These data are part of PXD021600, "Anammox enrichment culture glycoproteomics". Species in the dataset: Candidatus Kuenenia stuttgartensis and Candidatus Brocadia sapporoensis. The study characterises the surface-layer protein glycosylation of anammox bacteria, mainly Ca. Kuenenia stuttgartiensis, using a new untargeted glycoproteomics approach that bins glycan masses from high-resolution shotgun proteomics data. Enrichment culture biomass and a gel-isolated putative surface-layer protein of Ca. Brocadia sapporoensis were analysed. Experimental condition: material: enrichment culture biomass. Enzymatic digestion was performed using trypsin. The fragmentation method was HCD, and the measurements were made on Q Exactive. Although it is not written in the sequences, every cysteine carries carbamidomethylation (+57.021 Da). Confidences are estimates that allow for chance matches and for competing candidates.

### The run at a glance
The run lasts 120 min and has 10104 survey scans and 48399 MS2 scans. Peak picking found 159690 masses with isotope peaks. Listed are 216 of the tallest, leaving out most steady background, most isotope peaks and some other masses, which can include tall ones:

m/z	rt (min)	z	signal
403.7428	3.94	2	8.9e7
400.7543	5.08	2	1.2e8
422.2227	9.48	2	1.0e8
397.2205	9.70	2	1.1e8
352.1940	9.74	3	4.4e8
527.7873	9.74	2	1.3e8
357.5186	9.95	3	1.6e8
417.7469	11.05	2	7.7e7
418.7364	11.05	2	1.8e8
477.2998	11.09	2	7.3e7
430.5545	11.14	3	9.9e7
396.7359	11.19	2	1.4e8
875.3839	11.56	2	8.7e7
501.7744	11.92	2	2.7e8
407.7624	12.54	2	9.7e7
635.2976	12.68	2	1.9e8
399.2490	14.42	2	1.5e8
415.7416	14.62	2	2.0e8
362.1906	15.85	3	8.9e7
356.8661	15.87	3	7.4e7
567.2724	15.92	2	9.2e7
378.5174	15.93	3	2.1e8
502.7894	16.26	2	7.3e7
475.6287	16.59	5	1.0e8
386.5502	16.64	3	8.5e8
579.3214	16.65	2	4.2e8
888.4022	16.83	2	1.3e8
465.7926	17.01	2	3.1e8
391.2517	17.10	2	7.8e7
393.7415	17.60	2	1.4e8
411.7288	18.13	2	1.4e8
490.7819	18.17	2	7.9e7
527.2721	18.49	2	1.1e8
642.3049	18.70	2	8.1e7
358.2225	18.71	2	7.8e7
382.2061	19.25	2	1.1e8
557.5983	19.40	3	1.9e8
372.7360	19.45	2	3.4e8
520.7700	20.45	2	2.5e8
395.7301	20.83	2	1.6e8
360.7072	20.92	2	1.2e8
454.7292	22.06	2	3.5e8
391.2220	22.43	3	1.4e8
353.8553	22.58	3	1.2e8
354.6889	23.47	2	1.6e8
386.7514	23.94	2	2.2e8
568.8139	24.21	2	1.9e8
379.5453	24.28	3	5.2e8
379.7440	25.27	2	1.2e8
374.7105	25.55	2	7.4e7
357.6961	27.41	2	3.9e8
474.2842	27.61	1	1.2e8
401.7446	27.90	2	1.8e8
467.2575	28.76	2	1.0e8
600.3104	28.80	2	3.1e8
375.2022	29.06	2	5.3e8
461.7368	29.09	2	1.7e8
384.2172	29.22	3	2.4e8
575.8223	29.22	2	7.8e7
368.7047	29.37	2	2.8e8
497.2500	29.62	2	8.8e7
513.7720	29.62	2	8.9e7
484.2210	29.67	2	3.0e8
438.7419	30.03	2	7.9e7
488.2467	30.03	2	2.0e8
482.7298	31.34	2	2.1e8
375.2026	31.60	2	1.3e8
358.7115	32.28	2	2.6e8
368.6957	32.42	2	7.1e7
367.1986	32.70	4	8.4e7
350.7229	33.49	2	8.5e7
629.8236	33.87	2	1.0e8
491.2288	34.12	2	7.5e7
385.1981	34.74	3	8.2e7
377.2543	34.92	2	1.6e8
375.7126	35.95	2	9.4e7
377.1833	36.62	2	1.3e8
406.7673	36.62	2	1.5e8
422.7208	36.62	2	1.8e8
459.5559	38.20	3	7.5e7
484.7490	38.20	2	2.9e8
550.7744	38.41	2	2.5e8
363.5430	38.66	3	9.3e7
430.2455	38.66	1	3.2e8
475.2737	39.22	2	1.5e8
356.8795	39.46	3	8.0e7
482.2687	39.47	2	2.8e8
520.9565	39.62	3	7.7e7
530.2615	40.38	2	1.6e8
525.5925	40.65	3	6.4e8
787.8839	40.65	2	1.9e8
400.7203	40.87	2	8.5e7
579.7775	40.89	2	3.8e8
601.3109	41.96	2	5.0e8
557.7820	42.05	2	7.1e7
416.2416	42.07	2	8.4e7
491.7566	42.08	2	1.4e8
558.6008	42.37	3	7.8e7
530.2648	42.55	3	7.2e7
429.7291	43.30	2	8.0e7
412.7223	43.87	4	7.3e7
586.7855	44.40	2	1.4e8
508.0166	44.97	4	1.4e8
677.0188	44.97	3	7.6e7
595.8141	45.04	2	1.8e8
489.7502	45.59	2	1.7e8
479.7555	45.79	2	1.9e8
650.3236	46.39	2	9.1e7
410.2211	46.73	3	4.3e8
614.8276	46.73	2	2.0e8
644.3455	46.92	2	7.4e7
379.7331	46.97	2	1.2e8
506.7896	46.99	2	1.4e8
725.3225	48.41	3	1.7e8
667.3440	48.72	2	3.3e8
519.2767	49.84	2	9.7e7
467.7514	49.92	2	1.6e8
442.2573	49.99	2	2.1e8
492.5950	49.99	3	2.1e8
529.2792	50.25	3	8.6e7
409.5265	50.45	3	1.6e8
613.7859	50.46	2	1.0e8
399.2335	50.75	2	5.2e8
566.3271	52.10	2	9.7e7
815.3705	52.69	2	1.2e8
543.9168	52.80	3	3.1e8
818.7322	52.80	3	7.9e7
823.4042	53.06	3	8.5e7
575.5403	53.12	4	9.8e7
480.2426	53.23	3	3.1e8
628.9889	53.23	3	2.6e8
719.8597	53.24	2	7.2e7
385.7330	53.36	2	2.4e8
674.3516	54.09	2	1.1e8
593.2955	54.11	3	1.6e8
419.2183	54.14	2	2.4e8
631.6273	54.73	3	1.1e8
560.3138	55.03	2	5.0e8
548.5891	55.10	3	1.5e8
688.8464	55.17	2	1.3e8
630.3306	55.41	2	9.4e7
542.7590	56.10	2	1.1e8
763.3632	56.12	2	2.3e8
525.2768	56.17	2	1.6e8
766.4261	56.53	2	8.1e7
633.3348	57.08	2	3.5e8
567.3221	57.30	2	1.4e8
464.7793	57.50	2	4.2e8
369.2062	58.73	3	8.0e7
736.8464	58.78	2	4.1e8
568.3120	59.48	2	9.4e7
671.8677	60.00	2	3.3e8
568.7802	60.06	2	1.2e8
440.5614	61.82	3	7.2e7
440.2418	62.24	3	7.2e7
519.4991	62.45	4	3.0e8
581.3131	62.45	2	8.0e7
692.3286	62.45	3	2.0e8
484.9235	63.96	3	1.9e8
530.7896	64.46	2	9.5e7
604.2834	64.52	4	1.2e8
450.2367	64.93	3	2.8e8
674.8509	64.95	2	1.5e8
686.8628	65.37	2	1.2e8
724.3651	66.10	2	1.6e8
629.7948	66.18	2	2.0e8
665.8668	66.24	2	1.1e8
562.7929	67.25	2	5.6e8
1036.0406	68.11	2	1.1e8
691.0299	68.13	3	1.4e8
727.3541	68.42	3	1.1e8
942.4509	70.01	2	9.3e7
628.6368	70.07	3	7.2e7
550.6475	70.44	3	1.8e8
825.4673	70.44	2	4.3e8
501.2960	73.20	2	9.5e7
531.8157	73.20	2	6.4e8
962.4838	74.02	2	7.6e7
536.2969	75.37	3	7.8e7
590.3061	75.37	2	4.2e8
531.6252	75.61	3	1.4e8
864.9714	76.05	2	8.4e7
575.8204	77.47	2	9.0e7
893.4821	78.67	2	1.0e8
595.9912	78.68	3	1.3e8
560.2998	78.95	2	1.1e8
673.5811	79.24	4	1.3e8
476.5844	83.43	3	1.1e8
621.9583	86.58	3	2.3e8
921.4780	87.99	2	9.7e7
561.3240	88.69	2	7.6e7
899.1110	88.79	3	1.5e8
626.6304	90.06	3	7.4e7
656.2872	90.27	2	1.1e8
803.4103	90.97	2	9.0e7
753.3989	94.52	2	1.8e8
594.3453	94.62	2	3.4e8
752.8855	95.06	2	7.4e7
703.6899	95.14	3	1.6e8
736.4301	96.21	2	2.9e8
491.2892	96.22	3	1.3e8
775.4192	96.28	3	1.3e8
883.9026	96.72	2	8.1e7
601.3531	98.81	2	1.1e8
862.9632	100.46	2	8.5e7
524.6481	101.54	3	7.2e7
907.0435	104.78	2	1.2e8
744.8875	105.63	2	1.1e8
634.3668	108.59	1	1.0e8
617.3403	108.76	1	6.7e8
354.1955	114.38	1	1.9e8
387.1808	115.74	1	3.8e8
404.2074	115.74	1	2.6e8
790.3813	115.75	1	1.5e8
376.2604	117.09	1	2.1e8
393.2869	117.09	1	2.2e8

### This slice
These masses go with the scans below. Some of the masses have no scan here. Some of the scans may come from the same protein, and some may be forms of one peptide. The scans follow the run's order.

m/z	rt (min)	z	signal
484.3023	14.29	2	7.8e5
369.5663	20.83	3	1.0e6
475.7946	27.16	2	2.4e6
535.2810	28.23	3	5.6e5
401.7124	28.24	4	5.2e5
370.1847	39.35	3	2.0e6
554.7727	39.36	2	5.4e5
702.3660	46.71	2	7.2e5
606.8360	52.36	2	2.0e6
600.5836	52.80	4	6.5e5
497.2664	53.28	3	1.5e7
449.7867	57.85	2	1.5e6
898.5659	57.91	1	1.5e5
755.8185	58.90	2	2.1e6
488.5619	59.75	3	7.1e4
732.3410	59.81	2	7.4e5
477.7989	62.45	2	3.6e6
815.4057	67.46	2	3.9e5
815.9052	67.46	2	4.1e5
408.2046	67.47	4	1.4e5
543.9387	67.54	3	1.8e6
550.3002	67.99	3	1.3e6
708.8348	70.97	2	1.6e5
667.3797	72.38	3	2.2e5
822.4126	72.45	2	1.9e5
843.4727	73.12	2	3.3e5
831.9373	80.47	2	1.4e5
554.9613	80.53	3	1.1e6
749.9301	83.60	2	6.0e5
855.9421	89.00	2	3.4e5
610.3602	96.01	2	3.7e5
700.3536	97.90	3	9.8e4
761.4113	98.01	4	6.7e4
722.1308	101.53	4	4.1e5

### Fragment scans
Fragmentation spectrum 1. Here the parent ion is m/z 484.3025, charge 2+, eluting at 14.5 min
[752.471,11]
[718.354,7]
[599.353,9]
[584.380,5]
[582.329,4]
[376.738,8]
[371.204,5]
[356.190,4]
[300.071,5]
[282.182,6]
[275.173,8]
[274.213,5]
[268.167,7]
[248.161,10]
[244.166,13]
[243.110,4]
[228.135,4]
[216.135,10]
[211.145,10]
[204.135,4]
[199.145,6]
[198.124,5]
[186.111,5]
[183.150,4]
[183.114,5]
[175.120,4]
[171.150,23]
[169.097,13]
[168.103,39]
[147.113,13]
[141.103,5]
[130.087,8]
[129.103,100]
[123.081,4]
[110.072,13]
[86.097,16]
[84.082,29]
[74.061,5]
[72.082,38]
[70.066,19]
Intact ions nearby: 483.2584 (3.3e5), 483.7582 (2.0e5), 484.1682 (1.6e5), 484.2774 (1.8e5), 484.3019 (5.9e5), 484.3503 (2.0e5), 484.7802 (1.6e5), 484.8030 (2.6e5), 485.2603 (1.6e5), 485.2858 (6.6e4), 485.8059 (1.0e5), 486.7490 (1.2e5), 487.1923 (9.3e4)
Assignments:
* 147.113 = y1
* 204.135 = y2
* 275.173 = y3
* 584.380 = y6
* 752.471 = y8
* 376.738 = y8++
* 216.135 = b2
* 129.103 = y1-H2O
* 130.087 = y1-NH3
* 198.124 = b2-H2O
* 268.167 = PAV internal
* 282.182 = PLA internal
* 70.066 = immonium P
* 72.082 = immonium V
* 84.082 = immonium K-NH3
* 86.097 = immonium L/I
Peptide: SKPAVPLAGK (confidence 99%)

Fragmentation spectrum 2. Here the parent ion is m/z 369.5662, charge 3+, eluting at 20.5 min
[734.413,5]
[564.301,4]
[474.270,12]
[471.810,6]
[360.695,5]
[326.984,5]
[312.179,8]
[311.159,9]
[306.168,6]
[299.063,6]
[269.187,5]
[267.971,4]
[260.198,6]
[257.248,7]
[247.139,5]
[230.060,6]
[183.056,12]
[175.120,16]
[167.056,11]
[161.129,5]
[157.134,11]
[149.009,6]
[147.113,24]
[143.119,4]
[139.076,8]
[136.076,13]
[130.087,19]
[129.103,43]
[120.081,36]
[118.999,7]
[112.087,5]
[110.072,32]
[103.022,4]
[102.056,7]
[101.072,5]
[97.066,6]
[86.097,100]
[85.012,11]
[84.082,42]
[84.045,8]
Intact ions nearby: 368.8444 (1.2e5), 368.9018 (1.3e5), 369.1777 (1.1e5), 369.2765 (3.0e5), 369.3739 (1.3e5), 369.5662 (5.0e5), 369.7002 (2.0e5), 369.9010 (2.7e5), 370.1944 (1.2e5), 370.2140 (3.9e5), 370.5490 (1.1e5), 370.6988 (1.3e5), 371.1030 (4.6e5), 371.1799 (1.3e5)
Assignments:
* 147.113 = y1
* 260.198 = y2
* 247.139 = b4++
* 564.301 = b5
* 734.413 = b7
* 129.103 = y1-H2O
* 130.087 = y1-NH3
* 139.076 = b2-NH3++
* 84.045 = immonium Q-NH3
* 84.082 = immonium K-NH3
* 86.097 = immonium L/I
* 101.072 = immonium Q
* 110.072 = immonium H
* 112.087 = immonium R-NH3
Peptide: RHAQALGLLK (confidence 99%)

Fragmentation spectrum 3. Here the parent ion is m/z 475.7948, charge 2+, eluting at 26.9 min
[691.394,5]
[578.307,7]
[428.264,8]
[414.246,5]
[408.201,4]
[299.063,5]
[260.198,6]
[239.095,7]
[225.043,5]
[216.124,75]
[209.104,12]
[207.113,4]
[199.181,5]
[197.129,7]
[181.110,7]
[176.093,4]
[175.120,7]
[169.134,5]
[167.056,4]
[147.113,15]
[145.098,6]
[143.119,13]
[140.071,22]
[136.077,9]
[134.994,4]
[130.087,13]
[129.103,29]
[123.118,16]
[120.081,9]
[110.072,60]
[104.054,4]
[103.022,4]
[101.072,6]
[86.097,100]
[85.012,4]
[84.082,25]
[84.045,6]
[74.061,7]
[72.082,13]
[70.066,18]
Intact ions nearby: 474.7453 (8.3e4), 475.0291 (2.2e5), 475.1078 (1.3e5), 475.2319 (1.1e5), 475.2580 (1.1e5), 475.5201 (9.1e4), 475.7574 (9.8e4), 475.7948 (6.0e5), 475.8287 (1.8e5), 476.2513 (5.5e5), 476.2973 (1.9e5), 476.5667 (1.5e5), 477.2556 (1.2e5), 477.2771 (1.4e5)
Compared with scan 2, this peptide measures about 156.10 Da lighter. Shared peaks include scan 2's y1 and y2. Moved by the same mass: scan 2's b5 to 408.201 (b4 here), b7 to 578.307 (b6 here).
Assignments:
* 147.113 = y1
* 260.198 = y2
* 209.104 = b2
* 408.201 = b4
* 578.307 = b6
* 691.394 = b7
* 129.103 = y1-H2O
* 130.087 = y1-NH3
* 181.110 = a2
* 84.045 = immonium Q-NH3
* 84.082 = immonium K-NH3
* 86.097 = immonium L/I
* 101.072 = immonium Q
* 110.072 = immonium H
Peptide: HAQALGLLK (confidence 99%)

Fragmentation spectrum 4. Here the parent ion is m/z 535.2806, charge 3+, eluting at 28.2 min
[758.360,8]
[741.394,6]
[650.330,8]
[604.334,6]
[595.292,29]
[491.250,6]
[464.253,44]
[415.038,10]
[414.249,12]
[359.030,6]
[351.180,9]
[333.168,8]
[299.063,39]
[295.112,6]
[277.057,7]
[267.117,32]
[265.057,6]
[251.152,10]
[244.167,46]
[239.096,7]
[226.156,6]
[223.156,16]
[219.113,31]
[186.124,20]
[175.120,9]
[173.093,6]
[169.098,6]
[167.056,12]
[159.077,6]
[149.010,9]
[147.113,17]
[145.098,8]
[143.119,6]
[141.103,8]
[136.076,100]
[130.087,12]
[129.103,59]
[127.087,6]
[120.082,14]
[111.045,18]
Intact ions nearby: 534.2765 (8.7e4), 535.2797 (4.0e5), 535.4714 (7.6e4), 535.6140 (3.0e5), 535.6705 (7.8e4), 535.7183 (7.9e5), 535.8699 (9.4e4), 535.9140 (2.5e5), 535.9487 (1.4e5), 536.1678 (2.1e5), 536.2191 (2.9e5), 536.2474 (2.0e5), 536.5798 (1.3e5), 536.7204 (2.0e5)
Assignments:
* 147.113 = y1
* 491.250 = y4
* 604.334 = y5
* 741.394 = y6
* 351.180 = b3
* 650.330 = b6
* 129.103 = y1-H2O
* 130.087 = y1-NH3
* 173.093 = y3-NH3++
* 333.168 = b3-H2O
* 186.124 = a2
Peptide: NVHIGENVHIENTK (confidence 99%)

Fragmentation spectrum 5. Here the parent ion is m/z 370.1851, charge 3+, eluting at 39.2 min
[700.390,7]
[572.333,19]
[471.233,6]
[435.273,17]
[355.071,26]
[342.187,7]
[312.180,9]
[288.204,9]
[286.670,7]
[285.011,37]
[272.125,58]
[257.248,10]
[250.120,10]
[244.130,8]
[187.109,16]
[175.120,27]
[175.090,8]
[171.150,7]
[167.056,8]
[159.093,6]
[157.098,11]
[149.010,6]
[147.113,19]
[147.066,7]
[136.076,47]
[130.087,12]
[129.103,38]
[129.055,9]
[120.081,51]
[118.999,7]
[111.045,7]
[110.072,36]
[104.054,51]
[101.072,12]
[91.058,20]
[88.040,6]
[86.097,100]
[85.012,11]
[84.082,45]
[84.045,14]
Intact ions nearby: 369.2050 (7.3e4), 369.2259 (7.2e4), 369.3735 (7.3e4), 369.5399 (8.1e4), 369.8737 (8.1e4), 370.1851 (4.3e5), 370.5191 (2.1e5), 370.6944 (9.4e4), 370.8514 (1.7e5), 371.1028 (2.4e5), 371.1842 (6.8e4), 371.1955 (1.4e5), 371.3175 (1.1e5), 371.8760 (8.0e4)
Assignments:
* 175.120 = y1
* 288.204 = y2
* 435.273 = y3
* 572.333 = y4
* 286.670 = y4++
* 700.390 = y5
* 342.187 = y5-NH3++
* 84.045 = immonium Q-NH3
* 86.097 = immonium L/I
* 101.072 = immonium Q
* 104.054 = immonium M
* 110.072 = immonium H
* 120.081 = immonium F
* 136.076 = immonium Y
Peptide: MNYQHFIR (confidence 98%)

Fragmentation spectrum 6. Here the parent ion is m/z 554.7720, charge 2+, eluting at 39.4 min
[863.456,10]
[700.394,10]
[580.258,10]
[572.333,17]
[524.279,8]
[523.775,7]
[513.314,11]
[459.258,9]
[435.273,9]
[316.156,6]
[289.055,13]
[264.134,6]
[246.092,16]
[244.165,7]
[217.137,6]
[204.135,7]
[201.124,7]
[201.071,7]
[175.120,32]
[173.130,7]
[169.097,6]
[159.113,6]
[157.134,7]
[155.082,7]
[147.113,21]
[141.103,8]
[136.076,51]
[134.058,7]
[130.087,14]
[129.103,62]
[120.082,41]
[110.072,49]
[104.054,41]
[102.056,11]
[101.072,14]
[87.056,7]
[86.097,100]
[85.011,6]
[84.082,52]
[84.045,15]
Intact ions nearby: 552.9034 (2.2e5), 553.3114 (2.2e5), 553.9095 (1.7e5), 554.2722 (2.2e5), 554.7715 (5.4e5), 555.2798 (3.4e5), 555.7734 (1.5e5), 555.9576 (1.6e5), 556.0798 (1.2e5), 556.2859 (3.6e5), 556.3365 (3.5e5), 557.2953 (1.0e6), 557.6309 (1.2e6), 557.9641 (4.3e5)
The same neutral mass as scan 5, at another charge and at about the same time. Shared peaks include scan 5's y1, y3, y4 and y5.
Assignments:
* 175.120 = y1
* 435.273 = y3
* 572.333 = y4
* 700.394 = y5
* 863.456 = y6
* 246.092 = b2
* 84.045 = immonium Q-NH3
* 86.097 = immonium L/I
* 87.056 = immonium N
* 101.072 = immonium Q
* 104.054 = immonium M
* 110.072 = immonium H
* 120.082 = immonium F
* 136.076 = immonium Y
Peptide: MNYQHFIR (confidence 99%)

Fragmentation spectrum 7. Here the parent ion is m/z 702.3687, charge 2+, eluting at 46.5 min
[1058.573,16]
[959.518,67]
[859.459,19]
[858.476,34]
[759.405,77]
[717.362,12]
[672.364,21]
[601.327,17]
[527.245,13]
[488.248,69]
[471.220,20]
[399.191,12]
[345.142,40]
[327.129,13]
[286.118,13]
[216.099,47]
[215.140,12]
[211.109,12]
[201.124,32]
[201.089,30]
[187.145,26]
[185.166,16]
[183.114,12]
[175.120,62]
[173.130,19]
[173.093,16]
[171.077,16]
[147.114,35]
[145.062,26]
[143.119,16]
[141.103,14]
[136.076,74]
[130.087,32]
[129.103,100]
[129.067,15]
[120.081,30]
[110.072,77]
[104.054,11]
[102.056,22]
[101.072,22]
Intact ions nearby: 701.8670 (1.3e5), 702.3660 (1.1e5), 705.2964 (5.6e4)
Assignments:
* 175.120 = y1
* 488.248 = y4
* 601.327 = y5
* 672.364 = y6
* 759.405 = y7
* 858.476 = y8
* 959.518 = y9
* 145.062 = b2
* 216.099 = b3
* 345.142 = b4
* 471.220 = y4-NH3
* 327.129 = b4-H2O
* 527.245 = b6-H2O
* 101.072 = GA-CO internal
* 129.067 = GA internal
* 173.093 = AE-CO internal
* 173.130 = VT-CO internal
* 183.114 = VT-H2O internal
* 201.089 = AE internal
* 201.124 = VT internal
* 102.056 = immonium E
Peptide: SGAEVTVSAIPSER as its M+1 isotope (confidence 99%)

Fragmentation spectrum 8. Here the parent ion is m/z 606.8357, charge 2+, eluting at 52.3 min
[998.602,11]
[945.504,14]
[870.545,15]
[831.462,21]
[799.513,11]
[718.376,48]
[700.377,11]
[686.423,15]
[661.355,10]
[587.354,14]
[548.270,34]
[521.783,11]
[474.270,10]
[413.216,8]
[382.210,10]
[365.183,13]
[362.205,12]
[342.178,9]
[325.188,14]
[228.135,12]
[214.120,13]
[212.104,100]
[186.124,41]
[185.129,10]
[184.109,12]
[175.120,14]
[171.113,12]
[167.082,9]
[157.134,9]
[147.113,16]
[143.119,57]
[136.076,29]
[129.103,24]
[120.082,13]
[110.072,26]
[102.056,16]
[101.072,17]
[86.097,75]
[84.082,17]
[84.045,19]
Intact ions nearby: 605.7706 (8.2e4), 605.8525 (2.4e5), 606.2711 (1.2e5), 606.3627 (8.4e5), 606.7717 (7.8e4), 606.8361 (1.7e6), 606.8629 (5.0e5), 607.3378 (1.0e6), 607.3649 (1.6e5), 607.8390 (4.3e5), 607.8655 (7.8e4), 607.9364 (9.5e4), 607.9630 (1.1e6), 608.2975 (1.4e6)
Assignments:
* 147.113 = y1
* 362.205 = y3
* 548.270 = y5
* 661.355 = y6
* 718.376 = y7
* 831.462 = y8
* 945.504 = y9
* 521.783 = y10++
* 171.113 = b2
* 382.210 = b4
* 129.103 = y1-H2O
* 365.183 = b4-NH3
* 143.119 = a2
* 228.135 = GIG internal
* 325.188 = IPN internal
* 84.045 = immonium E-H2O
* 84.082 = immonium K-NH3
* 86.097 = immonium L/I
* 102.056 = immonium E
Peptide: GIPNIGIGENTK (confidence 99%)

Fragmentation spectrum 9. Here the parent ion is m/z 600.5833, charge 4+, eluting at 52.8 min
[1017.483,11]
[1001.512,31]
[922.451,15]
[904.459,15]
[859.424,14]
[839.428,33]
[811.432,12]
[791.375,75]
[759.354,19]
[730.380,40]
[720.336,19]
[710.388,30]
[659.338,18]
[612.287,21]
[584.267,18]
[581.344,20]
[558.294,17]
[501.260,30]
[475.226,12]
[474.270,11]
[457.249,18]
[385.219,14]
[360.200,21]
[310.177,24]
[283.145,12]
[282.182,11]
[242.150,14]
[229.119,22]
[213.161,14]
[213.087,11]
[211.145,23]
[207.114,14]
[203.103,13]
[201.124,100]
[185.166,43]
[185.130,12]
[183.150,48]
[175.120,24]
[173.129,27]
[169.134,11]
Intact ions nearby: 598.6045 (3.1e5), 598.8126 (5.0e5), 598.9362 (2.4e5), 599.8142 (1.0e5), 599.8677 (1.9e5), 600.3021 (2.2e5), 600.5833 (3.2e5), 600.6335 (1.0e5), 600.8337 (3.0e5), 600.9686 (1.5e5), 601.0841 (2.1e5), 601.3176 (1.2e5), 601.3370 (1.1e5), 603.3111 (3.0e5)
Assignments: no ion series assigned
Peptide: none found
Part of the spectrum fits: LDRPVEETEATTFYK, 3+, precursor 600.30. Ions: b2 229.119, y2 310.177, b3 385.219, y4 558.294, b5 581.344, y5 659.338, b6 710.388, y6 730.380, b7 839.428, y7 859.424

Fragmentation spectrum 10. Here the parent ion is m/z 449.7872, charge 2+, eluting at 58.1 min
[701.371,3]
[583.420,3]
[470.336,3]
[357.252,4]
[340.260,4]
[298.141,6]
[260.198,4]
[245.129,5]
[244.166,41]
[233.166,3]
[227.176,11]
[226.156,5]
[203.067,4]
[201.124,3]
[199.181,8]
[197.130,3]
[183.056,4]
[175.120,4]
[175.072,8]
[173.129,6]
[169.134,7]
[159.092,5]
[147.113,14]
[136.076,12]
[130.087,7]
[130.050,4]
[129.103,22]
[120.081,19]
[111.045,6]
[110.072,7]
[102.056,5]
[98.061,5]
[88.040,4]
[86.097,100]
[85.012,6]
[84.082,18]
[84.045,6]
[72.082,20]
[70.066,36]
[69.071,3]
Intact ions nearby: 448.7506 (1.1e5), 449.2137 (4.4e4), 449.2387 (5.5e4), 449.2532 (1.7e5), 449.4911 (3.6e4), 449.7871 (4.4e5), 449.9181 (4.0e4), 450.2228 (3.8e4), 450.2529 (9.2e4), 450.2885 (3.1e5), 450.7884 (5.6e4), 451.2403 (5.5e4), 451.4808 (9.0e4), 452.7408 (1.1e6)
Assignments:
* 147.113 = y1
* 244.166 = y2
* 357.252 = y3
* 470.336 = y4
* 583.420 = y5
* 203.067 = b2
* 129.103 = y1-H2O
* 130.087 = y1-NH3
* 226.156 = y2-H2O
* 298.141 = b3-H2O
* 88.040 = a1
* 175.072 = a2
* 173.129 = SI-CO internal
* 199.181 = II-CO internal
* 201.124 = SI internal
* 227.176 = II internal
* 340.260 = III internal
* 70.066 = immonium P
* 84.082 = immonium K-NH3
* 86.097 = immonium L/I
Peptide: DSIIIIPK (confidence 99%)

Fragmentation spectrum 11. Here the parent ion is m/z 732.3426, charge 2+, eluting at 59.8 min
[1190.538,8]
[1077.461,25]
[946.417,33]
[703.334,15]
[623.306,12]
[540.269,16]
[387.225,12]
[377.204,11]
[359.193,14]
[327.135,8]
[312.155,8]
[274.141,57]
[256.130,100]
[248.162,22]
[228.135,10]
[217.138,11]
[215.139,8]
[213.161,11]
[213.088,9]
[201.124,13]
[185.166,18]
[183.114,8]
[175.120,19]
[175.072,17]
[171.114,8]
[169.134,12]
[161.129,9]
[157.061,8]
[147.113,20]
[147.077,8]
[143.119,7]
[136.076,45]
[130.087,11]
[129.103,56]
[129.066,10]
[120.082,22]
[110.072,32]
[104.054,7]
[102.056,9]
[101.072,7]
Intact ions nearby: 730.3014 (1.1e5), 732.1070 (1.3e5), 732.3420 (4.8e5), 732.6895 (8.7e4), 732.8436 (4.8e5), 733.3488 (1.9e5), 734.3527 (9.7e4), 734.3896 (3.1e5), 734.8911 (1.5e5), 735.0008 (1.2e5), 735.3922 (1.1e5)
Assignments:
* 147.113 = y1
* 248.162 = y2
* 377.204 = y3
* 540.269 = y4
* 703.334 = y5
* 946.417 = y8
* 1077.461 = y9
* 1190.538 = y10
* 175.072 = b2
* 274.141 = b3
* 387.225 = b4
* 129.103 = y1-H2O
* 130.087 = y1-NH3
* 359.193 = y3-H2O
* 157.061 = b2-H2O
* 256.130 = b3-H2O
* 147.077 = a2
* 101.072 = GA-CO internal
* 129.066 = GA internal
* 185.166 = VL-CO internal
* 213.161 = VL internal
* 327.135 = YY internal
* 102.056 = immonium E
* 104.054 = immonium M
* 136.076 = immonium Y
Peptide: SSVLMGADYYETK (confidence 99%)

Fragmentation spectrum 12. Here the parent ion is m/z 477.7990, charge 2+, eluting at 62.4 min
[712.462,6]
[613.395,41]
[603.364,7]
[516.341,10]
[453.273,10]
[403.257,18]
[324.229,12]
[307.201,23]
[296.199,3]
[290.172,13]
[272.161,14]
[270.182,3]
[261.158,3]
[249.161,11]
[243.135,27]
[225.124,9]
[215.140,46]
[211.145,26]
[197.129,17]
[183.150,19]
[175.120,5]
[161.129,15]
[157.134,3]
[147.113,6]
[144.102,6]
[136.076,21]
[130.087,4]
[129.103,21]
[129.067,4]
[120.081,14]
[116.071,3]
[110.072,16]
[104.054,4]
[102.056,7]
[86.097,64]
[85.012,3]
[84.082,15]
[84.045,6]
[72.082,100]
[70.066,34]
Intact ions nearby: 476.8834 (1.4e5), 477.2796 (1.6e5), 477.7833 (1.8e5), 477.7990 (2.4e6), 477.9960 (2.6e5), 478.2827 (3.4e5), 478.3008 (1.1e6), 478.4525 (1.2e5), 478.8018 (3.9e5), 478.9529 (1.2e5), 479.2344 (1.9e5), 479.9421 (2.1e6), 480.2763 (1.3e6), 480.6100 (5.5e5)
Assignments:
* 147.113 = y1
* 712.462 = y6
* 243.135 = b2
* 453.273 = b4
* 129.103 = y1-H2O
* 130.087 = y1-NH3
* 225.124 = b2-H2O
* 102.056 = a1
* 215.140 = a2
* 324.229 = IIP internal
* 70.066 = immonium P
* 84.045 = immonium E-H2O
* 84.082 = immonium K-NH3
* 86.097 = immonium L/I
Peptide: EIIPEIIK (confidence 90%)

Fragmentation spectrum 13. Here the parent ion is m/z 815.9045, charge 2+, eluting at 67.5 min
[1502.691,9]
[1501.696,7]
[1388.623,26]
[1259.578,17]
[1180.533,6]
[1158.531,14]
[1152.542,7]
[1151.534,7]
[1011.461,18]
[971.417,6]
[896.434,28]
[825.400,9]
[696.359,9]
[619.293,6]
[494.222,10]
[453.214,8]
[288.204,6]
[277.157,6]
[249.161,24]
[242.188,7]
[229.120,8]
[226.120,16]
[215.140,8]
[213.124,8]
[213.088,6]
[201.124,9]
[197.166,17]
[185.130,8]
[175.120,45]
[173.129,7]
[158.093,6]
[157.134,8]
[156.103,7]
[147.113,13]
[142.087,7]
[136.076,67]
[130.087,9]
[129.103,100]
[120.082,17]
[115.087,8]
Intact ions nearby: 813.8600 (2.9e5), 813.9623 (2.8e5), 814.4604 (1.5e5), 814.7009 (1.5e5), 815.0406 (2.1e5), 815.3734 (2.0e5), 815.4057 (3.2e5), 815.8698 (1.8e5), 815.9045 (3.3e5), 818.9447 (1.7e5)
Assignments:
* 175.120 = y1
* 288.204 = y2
* 696.359 = y5
* 825.400 = y6
* 896.434 = y7
* 1011.461 = y8
* 1158.531 = y9
* 1259.578 = y10
* 1388.623 = y11
* 1501.696 = y12
* 242.188 = b2
* 158.093 = y1-NH3
* 120.082 = immonium F
* 136.076 = immonium Y
* 1502.691 = y12 13C
Peptide: KIETFDAENYMIR as its M+1 isotope (confidence 99%)

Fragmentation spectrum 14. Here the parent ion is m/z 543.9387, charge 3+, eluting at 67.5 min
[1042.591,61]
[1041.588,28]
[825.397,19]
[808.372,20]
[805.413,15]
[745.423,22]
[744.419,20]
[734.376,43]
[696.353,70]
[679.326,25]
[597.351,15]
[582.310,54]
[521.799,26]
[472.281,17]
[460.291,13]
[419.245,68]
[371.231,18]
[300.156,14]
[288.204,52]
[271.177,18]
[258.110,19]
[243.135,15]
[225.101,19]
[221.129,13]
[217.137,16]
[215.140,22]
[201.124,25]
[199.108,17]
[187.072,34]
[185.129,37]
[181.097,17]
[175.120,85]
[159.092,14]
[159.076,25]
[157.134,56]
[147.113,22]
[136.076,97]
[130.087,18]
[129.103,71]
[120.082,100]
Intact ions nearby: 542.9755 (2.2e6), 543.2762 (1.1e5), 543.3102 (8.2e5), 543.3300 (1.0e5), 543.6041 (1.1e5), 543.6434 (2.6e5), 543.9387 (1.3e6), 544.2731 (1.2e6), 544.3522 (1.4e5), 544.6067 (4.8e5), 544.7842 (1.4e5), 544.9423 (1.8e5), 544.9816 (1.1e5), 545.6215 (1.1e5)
Assignments:
* 175.120 = y1
* 288.204 = y2
* 419.245 = y3
* 582.310 = y4
* 696.353 = y5
* 825.397 = y6
* 371.231 = b3
* 472.281 = b4
* 734.376 = b6
* 805.413 = b7
* 271.177 = y2-NH3
* 679.326 = y5-NH3
* 808.372 = y6-NH3
* 159.076 = DA-CO internal
* 187.072 = DA internal
* 215.140 = IE-CO internal
* 243.135 = IE internal
* 120.082 = immonium F
* 136.076 = immonium Y
Peptide: KIETFDAENYMIR (confidence 99%)
Looks chimeric with: IAGELTPTVFHITAR, 3+, precursor 542.64. Ions: b2 185.129, y4 460.291, y5 597.351, y6 744.419, y9 1041.588

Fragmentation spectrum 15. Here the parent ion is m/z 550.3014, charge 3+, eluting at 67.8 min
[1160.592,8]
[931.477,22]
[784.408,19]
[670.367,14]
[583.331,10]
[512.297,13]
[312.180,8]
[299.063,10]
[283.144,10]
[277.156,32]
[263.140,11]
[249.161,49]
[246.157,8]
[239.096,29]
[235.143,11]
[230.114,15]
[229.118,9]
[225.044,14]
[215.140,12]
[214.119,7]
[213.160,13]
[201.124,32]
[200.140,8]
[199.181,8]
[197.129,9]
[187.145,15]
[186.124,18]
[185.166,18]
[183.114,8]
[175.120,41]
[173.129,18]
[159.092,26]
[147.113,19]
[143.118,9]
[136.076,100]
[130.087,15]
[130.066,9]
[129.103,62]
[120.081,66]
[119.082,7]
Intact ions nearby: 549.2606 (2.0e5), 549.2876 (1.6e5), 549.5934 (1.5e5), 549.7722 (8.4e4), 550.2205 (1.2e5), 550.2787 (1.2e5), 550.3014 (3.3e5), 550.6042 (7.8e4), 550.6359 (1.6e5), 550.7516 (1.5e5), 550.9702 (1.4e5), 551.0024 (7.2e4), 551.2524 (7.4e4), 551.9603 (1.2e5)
Assignments:
* 175.120 = y1
* 312.180 = y2
* 512.297 = y4
* 583.331 = y5
* 670.367 = y6
* 784.408 = y7
* 931.477 = y8
* 1160.592 = y10
* 277.156 = b2
* 249.161 = a2
* 173.129 = SL-CO internal
* 183.114 = SL-H2O internal
* 185.166 = VL-CO internal
* 187.145 = LT-CO internal
* 197.129 = LT-H2O internal
* 201.124 = SL internal
* 213.160 = VL internal
* 215.140 = LT internal
* 230.114 = TQ internal
* 235.143 = YV-CO internal
* 263.140 = YV internal
* 120.081 = immonium F
* 136.076 = immonium Y
Peptide: IYVLTQFNSASLHR (confidence 99%)

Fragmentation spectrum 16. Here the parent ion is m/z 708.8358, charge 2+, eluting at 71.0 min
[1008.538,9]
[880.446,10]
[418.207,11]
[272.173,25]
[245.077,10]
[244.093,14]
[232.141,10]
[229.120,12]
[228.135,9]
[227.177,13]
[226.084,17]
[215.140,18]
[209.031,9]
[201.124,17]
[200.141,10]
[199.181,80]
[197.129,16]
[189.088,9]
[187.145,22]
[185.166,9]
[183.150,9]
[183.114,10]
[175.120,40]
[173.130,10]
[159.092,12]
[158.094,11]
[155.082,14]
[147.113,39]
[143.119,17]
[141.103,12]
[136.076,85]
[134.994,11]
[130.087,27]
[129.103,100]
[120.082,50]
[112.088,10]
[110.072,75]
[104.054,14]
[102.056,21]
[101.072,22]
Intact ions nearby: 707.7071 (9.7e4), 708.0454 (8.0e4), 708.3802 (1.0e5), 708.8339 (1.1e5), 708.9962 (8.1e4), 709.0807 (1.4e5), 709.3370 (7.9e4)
Assignments: no ion series assigned
Peptide: unassigned

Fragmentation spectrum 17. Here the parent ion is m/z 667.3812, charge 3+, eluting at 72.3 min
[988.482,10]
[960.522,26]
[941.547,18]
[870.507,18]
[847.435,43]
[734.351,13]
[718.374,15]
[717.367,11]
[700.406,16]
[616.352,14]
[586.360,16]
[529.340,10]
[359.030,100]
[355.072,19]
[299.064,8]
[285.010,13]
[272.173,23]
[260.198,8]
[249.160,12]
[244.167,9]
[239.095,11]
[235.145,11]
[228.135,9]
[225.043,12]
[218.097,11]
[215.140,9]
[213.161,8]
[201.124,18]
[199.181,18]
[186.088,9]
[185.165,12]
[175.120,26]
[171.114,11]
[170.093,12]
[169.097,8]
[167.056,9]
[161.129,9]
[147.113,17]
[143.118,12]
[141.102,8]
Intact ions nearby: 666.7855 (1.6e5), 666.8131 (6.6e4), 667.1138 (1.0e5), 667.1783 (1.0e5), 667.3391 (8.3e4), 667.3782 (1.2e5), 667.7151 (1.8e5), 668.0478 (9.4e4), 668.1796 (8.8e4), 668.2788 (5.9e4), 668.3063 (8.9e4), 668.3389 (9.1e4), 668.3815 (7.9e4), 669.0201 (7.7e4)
Assignments: no ion series assigned
Peptide: not identified

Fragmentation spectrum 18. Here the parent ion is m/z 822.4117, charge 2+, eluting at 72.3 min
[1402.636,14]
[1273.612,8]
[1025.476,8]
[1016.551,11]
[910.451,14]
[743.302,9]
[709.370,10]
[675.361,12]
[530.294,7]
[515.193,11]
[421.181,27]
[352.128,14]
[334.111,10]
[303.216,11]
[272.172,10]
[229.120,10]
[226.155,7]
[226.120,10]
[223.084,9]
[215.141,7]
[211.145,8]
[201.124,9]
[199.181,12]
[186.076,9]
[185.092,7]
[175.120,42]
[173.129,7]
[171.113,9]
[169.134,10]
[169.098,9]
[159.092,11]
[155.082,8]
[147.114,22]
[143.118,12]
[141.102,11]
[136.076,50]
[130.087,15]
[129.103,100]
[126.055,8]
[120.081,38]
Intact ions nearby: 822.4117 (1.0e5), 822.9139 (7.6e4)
Assignments:
* 175.120 = y1
* 910.451 = y7
* 1025.476 = y8
* 1402.636 = y11
* 120.081 = immonium F
* 136.076 = immonium Y
Peptide: KIETFDAE(me)NYMIR (confidence 35%); else other (confidence 65%)

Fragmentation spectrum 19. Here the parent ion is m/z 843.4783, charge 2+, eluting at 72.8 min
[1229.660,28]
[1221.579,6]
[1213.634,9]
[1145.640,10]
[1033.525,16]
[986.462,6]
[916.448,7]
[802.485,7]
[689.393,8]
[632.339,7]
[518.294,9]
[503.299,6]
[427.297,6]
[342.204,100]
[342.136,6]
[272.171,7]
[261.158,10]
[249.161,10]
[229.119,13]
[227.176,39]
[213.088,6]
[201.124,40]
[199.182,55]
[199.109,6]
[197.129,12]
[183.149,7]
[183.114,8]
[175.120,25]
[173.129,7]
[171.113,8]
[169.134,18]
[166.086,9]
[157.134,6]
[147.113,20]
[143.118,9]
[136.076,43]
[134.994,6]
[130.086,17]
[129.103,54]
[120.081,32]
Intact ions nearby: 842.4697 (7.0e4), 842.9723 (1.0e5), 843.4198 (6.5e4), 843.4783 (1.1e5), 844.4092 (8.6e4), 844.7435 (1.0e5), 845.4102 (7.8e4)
Assignments:
* 147.113 = y1
* 261.158 = y2
* 518.294 = y5
* 632.339 = y6
* 1033.525 = y10
* 1229.660 = y12
* 227.176 = b2
* 342.204 = b3
* 129.103 = y1-H2O
* 130.086 = y1-NH3
* 199.182 = a2
* 143.118 = GI-CO internal
* 169.134 = PV-CO internal
* 171.113 = GI internal
* 173.129 = SL-CO internal
* 183.114 = SL-H2O internal
* 197.129 = PV internal
* 201.124 = SL internal
* 229.119 = ID internal
Peptide: LIDIPVSNSLNSGINK as its M+2 isotope (confidence 99%)

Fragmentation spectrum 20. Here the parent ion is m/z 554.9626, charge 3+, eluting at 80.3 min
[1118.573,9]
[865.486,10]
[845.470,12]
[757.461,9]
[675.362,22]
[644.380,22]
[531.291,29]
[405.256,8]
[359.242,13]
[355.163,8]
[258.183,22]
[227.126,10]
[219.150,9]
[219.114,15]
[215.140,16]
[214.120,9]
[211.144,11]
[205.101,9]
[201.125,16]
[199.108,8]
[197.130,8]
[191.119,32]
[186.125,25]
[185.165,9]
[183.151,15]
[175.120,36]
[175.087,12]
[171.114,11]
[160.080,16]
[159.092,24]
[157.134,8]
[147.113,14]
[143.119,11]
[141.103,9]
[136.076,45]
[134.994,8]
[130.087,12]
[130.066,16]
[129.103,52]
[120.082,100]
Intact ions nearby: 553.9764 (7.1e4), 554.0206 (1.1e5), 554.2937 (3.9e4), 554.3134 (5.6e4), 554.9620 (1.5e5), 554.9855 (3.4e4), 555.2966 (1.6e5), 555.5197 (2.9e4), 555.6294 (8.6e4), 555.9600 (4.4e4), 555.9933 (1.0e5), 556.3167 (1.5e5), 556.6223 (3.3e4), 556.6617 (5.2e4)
Assignments:
* 175.120 = y1
* 675.362 = y5
* 845.470 = y7
* 1118.573 = y10
* 219.114 = b2
* 191.119 = a2
* 120.082 = immonium F
* 136.076 = immonium Y
Peptide: AFNVLDGTGISYLHR (confidence 90%)

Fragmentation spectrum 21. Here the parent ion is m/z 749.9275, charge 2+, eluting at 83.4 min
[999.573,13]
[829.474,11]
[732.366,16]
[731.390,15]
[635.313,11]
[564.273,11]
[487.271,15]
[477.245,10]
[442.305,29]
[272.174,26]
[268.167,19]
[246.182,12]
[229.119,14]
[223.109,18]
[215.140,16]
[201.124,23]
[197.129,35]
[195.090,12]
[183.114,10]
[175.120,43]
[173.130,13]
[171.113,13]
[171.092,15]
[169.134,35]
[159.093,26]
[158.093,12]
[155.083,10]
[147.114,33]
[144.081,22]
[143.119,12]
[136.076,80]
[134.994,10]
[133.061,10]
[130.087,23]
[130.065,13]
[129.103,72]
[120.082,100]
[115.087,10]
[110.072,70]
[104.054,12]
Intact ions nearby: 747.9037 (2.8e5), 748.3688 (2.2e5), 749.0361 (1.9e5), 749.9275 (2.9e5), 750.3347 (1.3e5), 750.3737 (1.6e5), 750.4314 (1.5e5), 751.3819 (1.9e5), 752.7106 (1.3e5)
Assignments:
* 147.114 = y1
* 246.182 = y2
* 442.305 = y4
* 829.474 = y8
* 999.573 = y10
* 130.087 = y1-NH3
* 129.103 = a2
* 268.167 = PVA internal
* 104.054 = immonium M
* 120.082 = immonium F
Peptide: VGFPVAVANAMPVVK (confidence 90%)

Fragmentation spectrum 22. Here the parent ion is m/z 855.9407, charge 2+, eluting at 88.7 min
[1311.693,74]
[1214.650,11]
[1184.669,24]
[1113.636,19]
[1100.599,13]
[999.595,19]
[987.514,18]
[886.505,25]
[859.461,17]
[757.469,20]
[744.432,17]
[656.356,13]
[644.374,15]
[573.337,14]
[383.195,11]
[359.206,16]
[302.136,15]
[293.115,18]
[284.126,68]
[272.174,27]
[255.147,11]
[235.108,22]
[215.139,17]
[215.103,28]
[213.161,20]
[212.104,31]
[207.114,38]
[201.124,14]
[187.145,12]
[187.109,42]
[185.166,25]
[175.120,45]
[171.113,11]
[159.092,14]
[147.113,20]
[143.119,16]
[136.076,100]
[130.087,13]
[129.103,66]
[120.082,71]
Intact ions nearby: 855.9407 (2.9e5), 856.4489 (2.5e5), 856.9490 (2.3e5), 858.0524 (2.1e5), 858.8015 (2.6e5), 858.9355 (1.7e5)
Assignments:
* 175.120 = y1
* 272.174 = y2
* 359.206 = y3
* 573.337 = y5
* 644.374 = y6
* 757.469 = y7
* 886.505 = y8
* 999.595 = y9
* 1113.636 = y10
* 1184.669 = y11
* 235.108 = b2
* 255.147 = y2-NH3
* 207.114 = a2
* 187.145 = TL-CO internal
* 201.124 = LS internal
* 215.139 = TL internal
* 293.115 = YE internal
* 120.082 = immonium F
* 136.076 = immonium Y
Peptide: SFYEANLELATLSPR (confidence 99%)

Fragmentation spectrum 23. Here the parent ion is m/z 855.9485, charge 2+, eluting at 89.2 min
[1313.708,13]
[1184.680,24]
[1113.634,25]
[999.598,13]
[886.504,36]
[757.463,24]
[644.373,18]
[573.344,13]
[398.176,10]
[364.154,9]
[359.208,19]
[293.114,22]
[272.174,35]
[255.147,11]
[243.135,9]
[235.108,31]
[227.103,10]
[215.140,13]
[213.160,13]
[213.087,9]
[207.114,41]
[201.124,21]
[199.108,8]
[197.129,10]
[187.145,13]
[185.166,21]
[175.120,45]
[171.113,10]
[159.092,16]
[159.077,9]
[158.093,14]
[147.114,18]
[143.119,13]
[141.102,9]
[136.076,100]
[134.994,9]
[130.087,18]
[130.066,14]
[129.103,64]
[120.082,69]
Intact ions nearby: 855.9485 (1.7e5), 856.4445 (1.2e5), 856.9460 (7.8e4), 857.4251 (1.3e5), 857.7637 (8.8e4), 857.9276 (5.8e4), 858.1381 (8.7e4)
Same precursor as scan 22 and at about the same time. Recurring here: scan 22's y3, y5, y6, y7, y8, y9, y10 and y11.
Assignments:
* 175.120 = y1
* 272.174 = y2
* 359.208 = y3
* 573.344 = y5
* 644.373 = y6
* 757.463 = y7
* 886.504 = y8
* 999.598 = y9
* 1113.634 = y10
* 1184.680 = y11
* 1313.708 = y12
* 235.108 = b2
* 398.176 = b3
* 158.093 = y1-NH3
* 255.147 = y2-NH3
* 207.114 = a2
* 187.145 = TL-CO internal
* 197.129 = TL-H2O internal
* 201.124 = LS internal
* 215.140 = TL internal
* 243.135 = LE internal
* 293.114 = YE internal
* 364.154 = YEA internal
* 120.082 = immonium F
* 136.076 = immonium Y
Peptide: SFYEANLELATLSPR (confidence 90%)

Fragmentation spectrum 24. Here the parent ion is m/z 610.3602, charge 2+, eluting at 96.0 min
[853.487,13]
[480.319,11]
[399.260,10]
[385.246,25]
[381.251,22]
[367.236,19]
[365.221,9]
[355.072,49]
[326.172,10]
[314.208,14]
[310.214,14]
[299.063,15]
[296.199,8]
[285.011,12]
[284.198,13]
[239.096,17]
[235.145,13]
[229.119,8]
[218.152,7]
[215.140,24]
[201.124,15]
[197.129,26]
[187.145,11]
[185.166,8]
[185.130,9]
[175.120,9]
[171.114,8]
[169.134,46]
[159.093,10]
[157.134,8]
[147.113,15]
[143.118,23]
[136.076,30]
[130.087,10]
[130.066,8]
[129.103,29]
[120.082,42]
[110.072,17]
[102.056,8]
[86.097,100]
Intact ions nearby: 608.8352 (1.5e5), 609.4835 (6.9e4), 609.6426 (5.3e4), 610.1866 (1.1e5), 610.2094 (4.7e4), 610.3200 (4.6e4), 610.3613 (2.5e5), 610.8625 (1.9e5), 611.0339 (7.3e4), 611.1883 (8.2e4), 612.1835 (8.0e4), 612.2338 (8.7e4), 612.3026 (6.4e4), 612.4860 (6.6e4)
Assignments:
* 147.113 = y1
* 218.152 = y2
* 365.221 = y3
* 853.487 = y7
* 171.114 = b2
* 367.236 = b4
* 129.103 = y1-H2O
* 130.087 = y1-NH3
* 201.124 = y2-NH3
* 143.118 = a2
* 310.214 = IPV internal
* 326.172 = PVE internal
* 86.097 = immonium L/I
* 102.056 = immonium E
* 120.082 = immonium F
Peptide: GIPVEVFIFAK (confidence 99%)

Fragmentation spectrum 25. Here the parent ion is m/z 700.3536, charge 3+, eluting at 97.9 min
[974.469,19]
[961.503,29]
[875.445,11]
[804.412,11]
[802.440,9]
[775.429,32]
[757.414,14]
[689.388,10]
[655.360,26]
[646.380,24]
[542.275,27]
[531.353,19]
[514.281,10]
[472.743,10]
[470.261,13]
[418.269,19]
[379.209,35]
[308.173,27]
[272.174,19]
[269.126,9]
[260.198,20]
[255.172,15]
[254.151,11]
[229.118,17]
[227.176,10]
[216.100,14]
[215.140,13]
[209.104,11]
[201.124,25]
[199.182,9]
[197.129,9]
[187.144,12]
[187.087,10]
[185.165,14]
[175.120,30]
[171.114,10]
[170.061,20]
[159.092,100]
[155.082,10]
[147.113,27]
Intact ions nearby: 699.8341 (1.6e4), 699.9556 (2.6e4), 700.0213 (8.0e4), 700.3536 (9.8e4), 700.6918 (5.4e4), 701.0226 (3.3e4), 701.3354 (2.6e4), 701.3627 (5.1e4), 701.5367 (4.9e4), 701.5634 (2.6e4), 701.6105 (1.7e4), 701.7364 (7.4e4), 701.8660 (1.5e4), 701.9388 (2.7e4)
Assignments:
* 147.113 = y1
* 260.198 = y2
* 418.269 = y4
* 531.353 = y5
* 646.380 = y6
* 775.429 = y7
* 961.503 = y8
* 171.114 = b2
* 308.173 = b3
* 379.209 = b4
* 542.275 = b5
* 655.360 = b6
* 974.469 = b9
* 201.124 = y4-NH3++
* 757.414 = y7-H2O
* 472.743 = y8-NH3++
* 514.281 = a5
* 187.144 = TI-CO internal
* 197.129 = TI-H2O internal
* 209.104 = HA internal
* 215.140 = TI internal
* 229.118 = DI internal
* 159.092 = immonium W
Peptide: AVHAYLFDGYWEDIGTIK as its M+1 isotope (confidence 99%)

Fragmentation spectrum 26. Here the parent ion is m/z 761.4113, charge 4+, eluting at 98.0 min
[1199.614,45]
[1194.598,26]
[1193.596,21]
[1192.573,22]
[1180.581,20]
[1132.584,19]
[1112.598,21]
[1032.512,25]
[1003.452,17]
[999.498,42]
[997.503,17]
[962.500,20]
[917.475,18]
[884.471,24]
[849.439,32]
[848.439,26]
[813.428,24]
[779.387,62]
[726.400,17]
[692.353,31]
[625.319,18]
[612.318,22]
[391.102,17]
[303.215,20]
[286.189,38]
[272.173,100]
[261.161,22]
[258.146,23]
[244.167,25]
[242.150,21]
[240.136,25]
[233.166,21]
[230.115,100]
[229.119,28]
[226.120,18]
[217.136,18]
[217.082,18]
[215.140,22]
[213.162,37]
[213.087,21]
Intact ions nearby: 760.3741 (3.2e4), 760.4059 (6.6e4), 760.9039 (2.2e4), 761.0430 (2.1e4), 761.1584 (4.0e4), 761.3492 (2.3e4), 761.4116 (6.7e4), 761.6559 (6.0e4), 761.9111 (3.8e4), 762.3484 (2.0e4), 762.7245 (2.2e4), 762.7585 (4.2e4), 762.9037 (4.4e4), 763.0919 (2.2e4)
Assignments:
* 303.215 = y2
* 726.400 = y5
* 813.428 = y6
* 884.471 = y7
* 999.498 = y8
* 1199.614 = y10
* 213.162 = b2
* 286.189 = y2-NH3
* 962.500 = y17-NH3++
* 1132.584 = y20-NH3++
Peptide: IVGFSEKPKDEAVIDTLSLDASFFEKR as its M+1 isotope (confidence 90%)

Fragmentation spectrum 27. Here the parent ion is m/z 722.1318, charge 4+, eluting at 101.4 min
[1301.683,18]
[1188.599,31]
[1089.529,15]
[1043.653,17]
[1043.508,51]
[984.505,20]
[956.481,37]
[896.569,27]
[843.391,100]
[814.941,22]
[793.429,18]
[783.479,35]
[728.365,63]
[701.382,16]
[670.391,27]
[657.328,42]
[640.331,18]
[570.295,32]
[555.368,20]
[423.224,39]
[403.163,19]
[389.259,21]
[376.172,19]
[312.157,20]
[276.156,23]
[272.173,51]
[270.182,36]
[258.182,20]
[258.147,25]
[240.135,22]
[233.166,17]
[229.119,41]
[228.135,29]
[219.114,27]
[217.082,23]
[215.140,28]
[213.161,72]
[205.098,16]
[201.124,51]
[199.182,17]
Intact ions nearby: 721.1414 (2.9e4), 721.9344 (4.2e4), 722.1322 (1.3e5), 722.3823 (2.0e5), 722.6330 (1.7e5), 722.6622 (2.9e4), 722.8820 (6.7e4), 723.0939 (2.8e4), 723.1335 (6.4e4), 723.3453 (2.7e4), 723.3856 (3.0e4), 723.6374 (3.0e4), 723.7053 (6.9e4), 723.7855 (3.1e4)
Assignments:
* 276.156 = y2
* 423.224 = y3
* 570.295 = y4
* 657.328 = y5
* 728.365 = y6
* 843.391 = y7
* 956.481 = y8
* 1043.508 = y9
* 213.161 = b2
* 270.182 = b3
* 1301.683 = b12
* 814.941 = b15++
* 258.147 = y2-H2O
* 201.124 = LS internal
* 205.098 = GF internal
* 215.140 = TL internal
* 217.082 = SE internal
* 229.119 = ID internal
* 640.331 = PKDEAV internal
Peptide: IVGFSEKPKDEAVIDTLSLDASFFEK (confidence 90%)

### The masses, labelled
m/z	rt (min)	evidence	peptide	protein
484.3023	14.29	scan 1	SKPAVPLAGK	glgC
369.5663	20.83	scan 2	RHAQALGLLK	glgC
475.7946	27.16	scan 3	HAQALGLLK	glgC
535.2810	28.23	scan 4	NVHIGENVHIENTK	glgC
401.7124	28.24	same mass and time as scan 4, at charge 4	NVHIGENVHIENTK	glgC
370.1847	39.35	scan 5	MNYQHFIR	glgC
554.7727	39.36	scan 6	MNYQHFIR	glgC
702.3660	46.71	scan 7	SGAEVTVSAIPSER as its M+1 isotope	glgC
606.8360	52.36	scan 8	GIPNIGIGENTK	glgC
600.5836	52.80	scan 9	unknown	-
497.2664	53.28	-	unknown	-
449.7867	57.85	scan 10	DSIIIIPK	glgC
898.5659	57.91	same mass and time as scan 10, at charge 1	DSIIIIPK	glgC
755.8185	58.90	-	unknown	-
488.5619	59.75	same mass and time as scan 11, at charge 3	SSVLMGADYYETK	glgC
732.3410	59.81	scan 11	SSVLMGADYYETK	glgC
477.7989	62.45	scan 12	EIIPEIIK	glgC
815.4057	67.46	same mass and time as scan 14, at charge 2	KIETFDAENYMIR	glgC
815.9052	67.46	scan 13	KIETFDAENYMIR as its M+1 isotope	glgC
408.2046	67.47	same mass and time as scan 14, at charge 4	KIETFDAENYMIR	glgC
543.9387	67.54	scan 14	KIETFDAENYMIR	glgC
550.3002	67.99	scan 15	IYVLTQFNSASLHR	glgC
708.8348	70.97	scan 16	unknown	-
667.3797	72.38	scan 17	unknown	-
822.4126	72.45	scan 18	KIETFDAE(me)NYMIR (only a guess)	glgC, if the peptide is right
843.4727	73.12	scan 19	LIDIPVSNSLNSGINK as its M+2 isotope	glgC
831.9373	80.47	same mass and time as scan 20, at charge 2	AFNVLDGTGISYLHR	3-deoxy-D-manno-octulosonate 8-phosphate phosphatase (Q1Q2H1)
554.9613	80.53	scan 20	AFNVLDGTGISYLHR	3-deoxy-D-manno-octulosonate 8-phosphate phosphatase (Q1Q2H1)
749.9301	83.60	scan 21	VGFPVAVANAMPVVK	3-deoxy-D-manno-octulosonate 8-phosphate phosphatase (Q1Q2H1)
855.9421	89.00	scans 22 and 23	SFYEANLELATLSPR	glgC
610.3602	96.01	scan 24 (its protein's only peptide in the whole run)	GIPVEVFIFAK	nnrE (rests on one peptide)
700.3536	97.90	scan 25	AVHAYLFDGYWEDIGTIK as its M+1 isotope	glgC
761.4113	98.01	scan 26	IVGFSEKPKDEAVIDTLSLDASFFEKR as its M+1 isotope	glgC
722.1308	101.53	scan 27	IVGFSEKPKDEAVIDTLSLDASFFEK	glgC

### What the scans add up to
- Scans 1, 2, 3, 4, 5, 6, 7, 8, 10, 11, 12, 13, 14, 15, 19, 22, 23, 25, 26 and 27: 17 peptides of Glucose-1-phosphate adenylyltransferase (glgC, Q1PUT0, Kuenenia stuttgartiensis). These scans cover residues 25-34, 37-66, 130-137, 142-165, 172-198, 236-243, 246-278, 340-352, 362-373 and 382-416 of its 426 residues. Scan 18 may belong here too.
- Scans 20 and 21: 2 peptides of 3-deoxy-D-manno-octulosonate 8-phosphate phosphatase (KsCSTR_19340, Q1Q2H1, Kuenenia stuttgartiensis). These scans cover residues 31-45 and 114-128 of its 174 residues.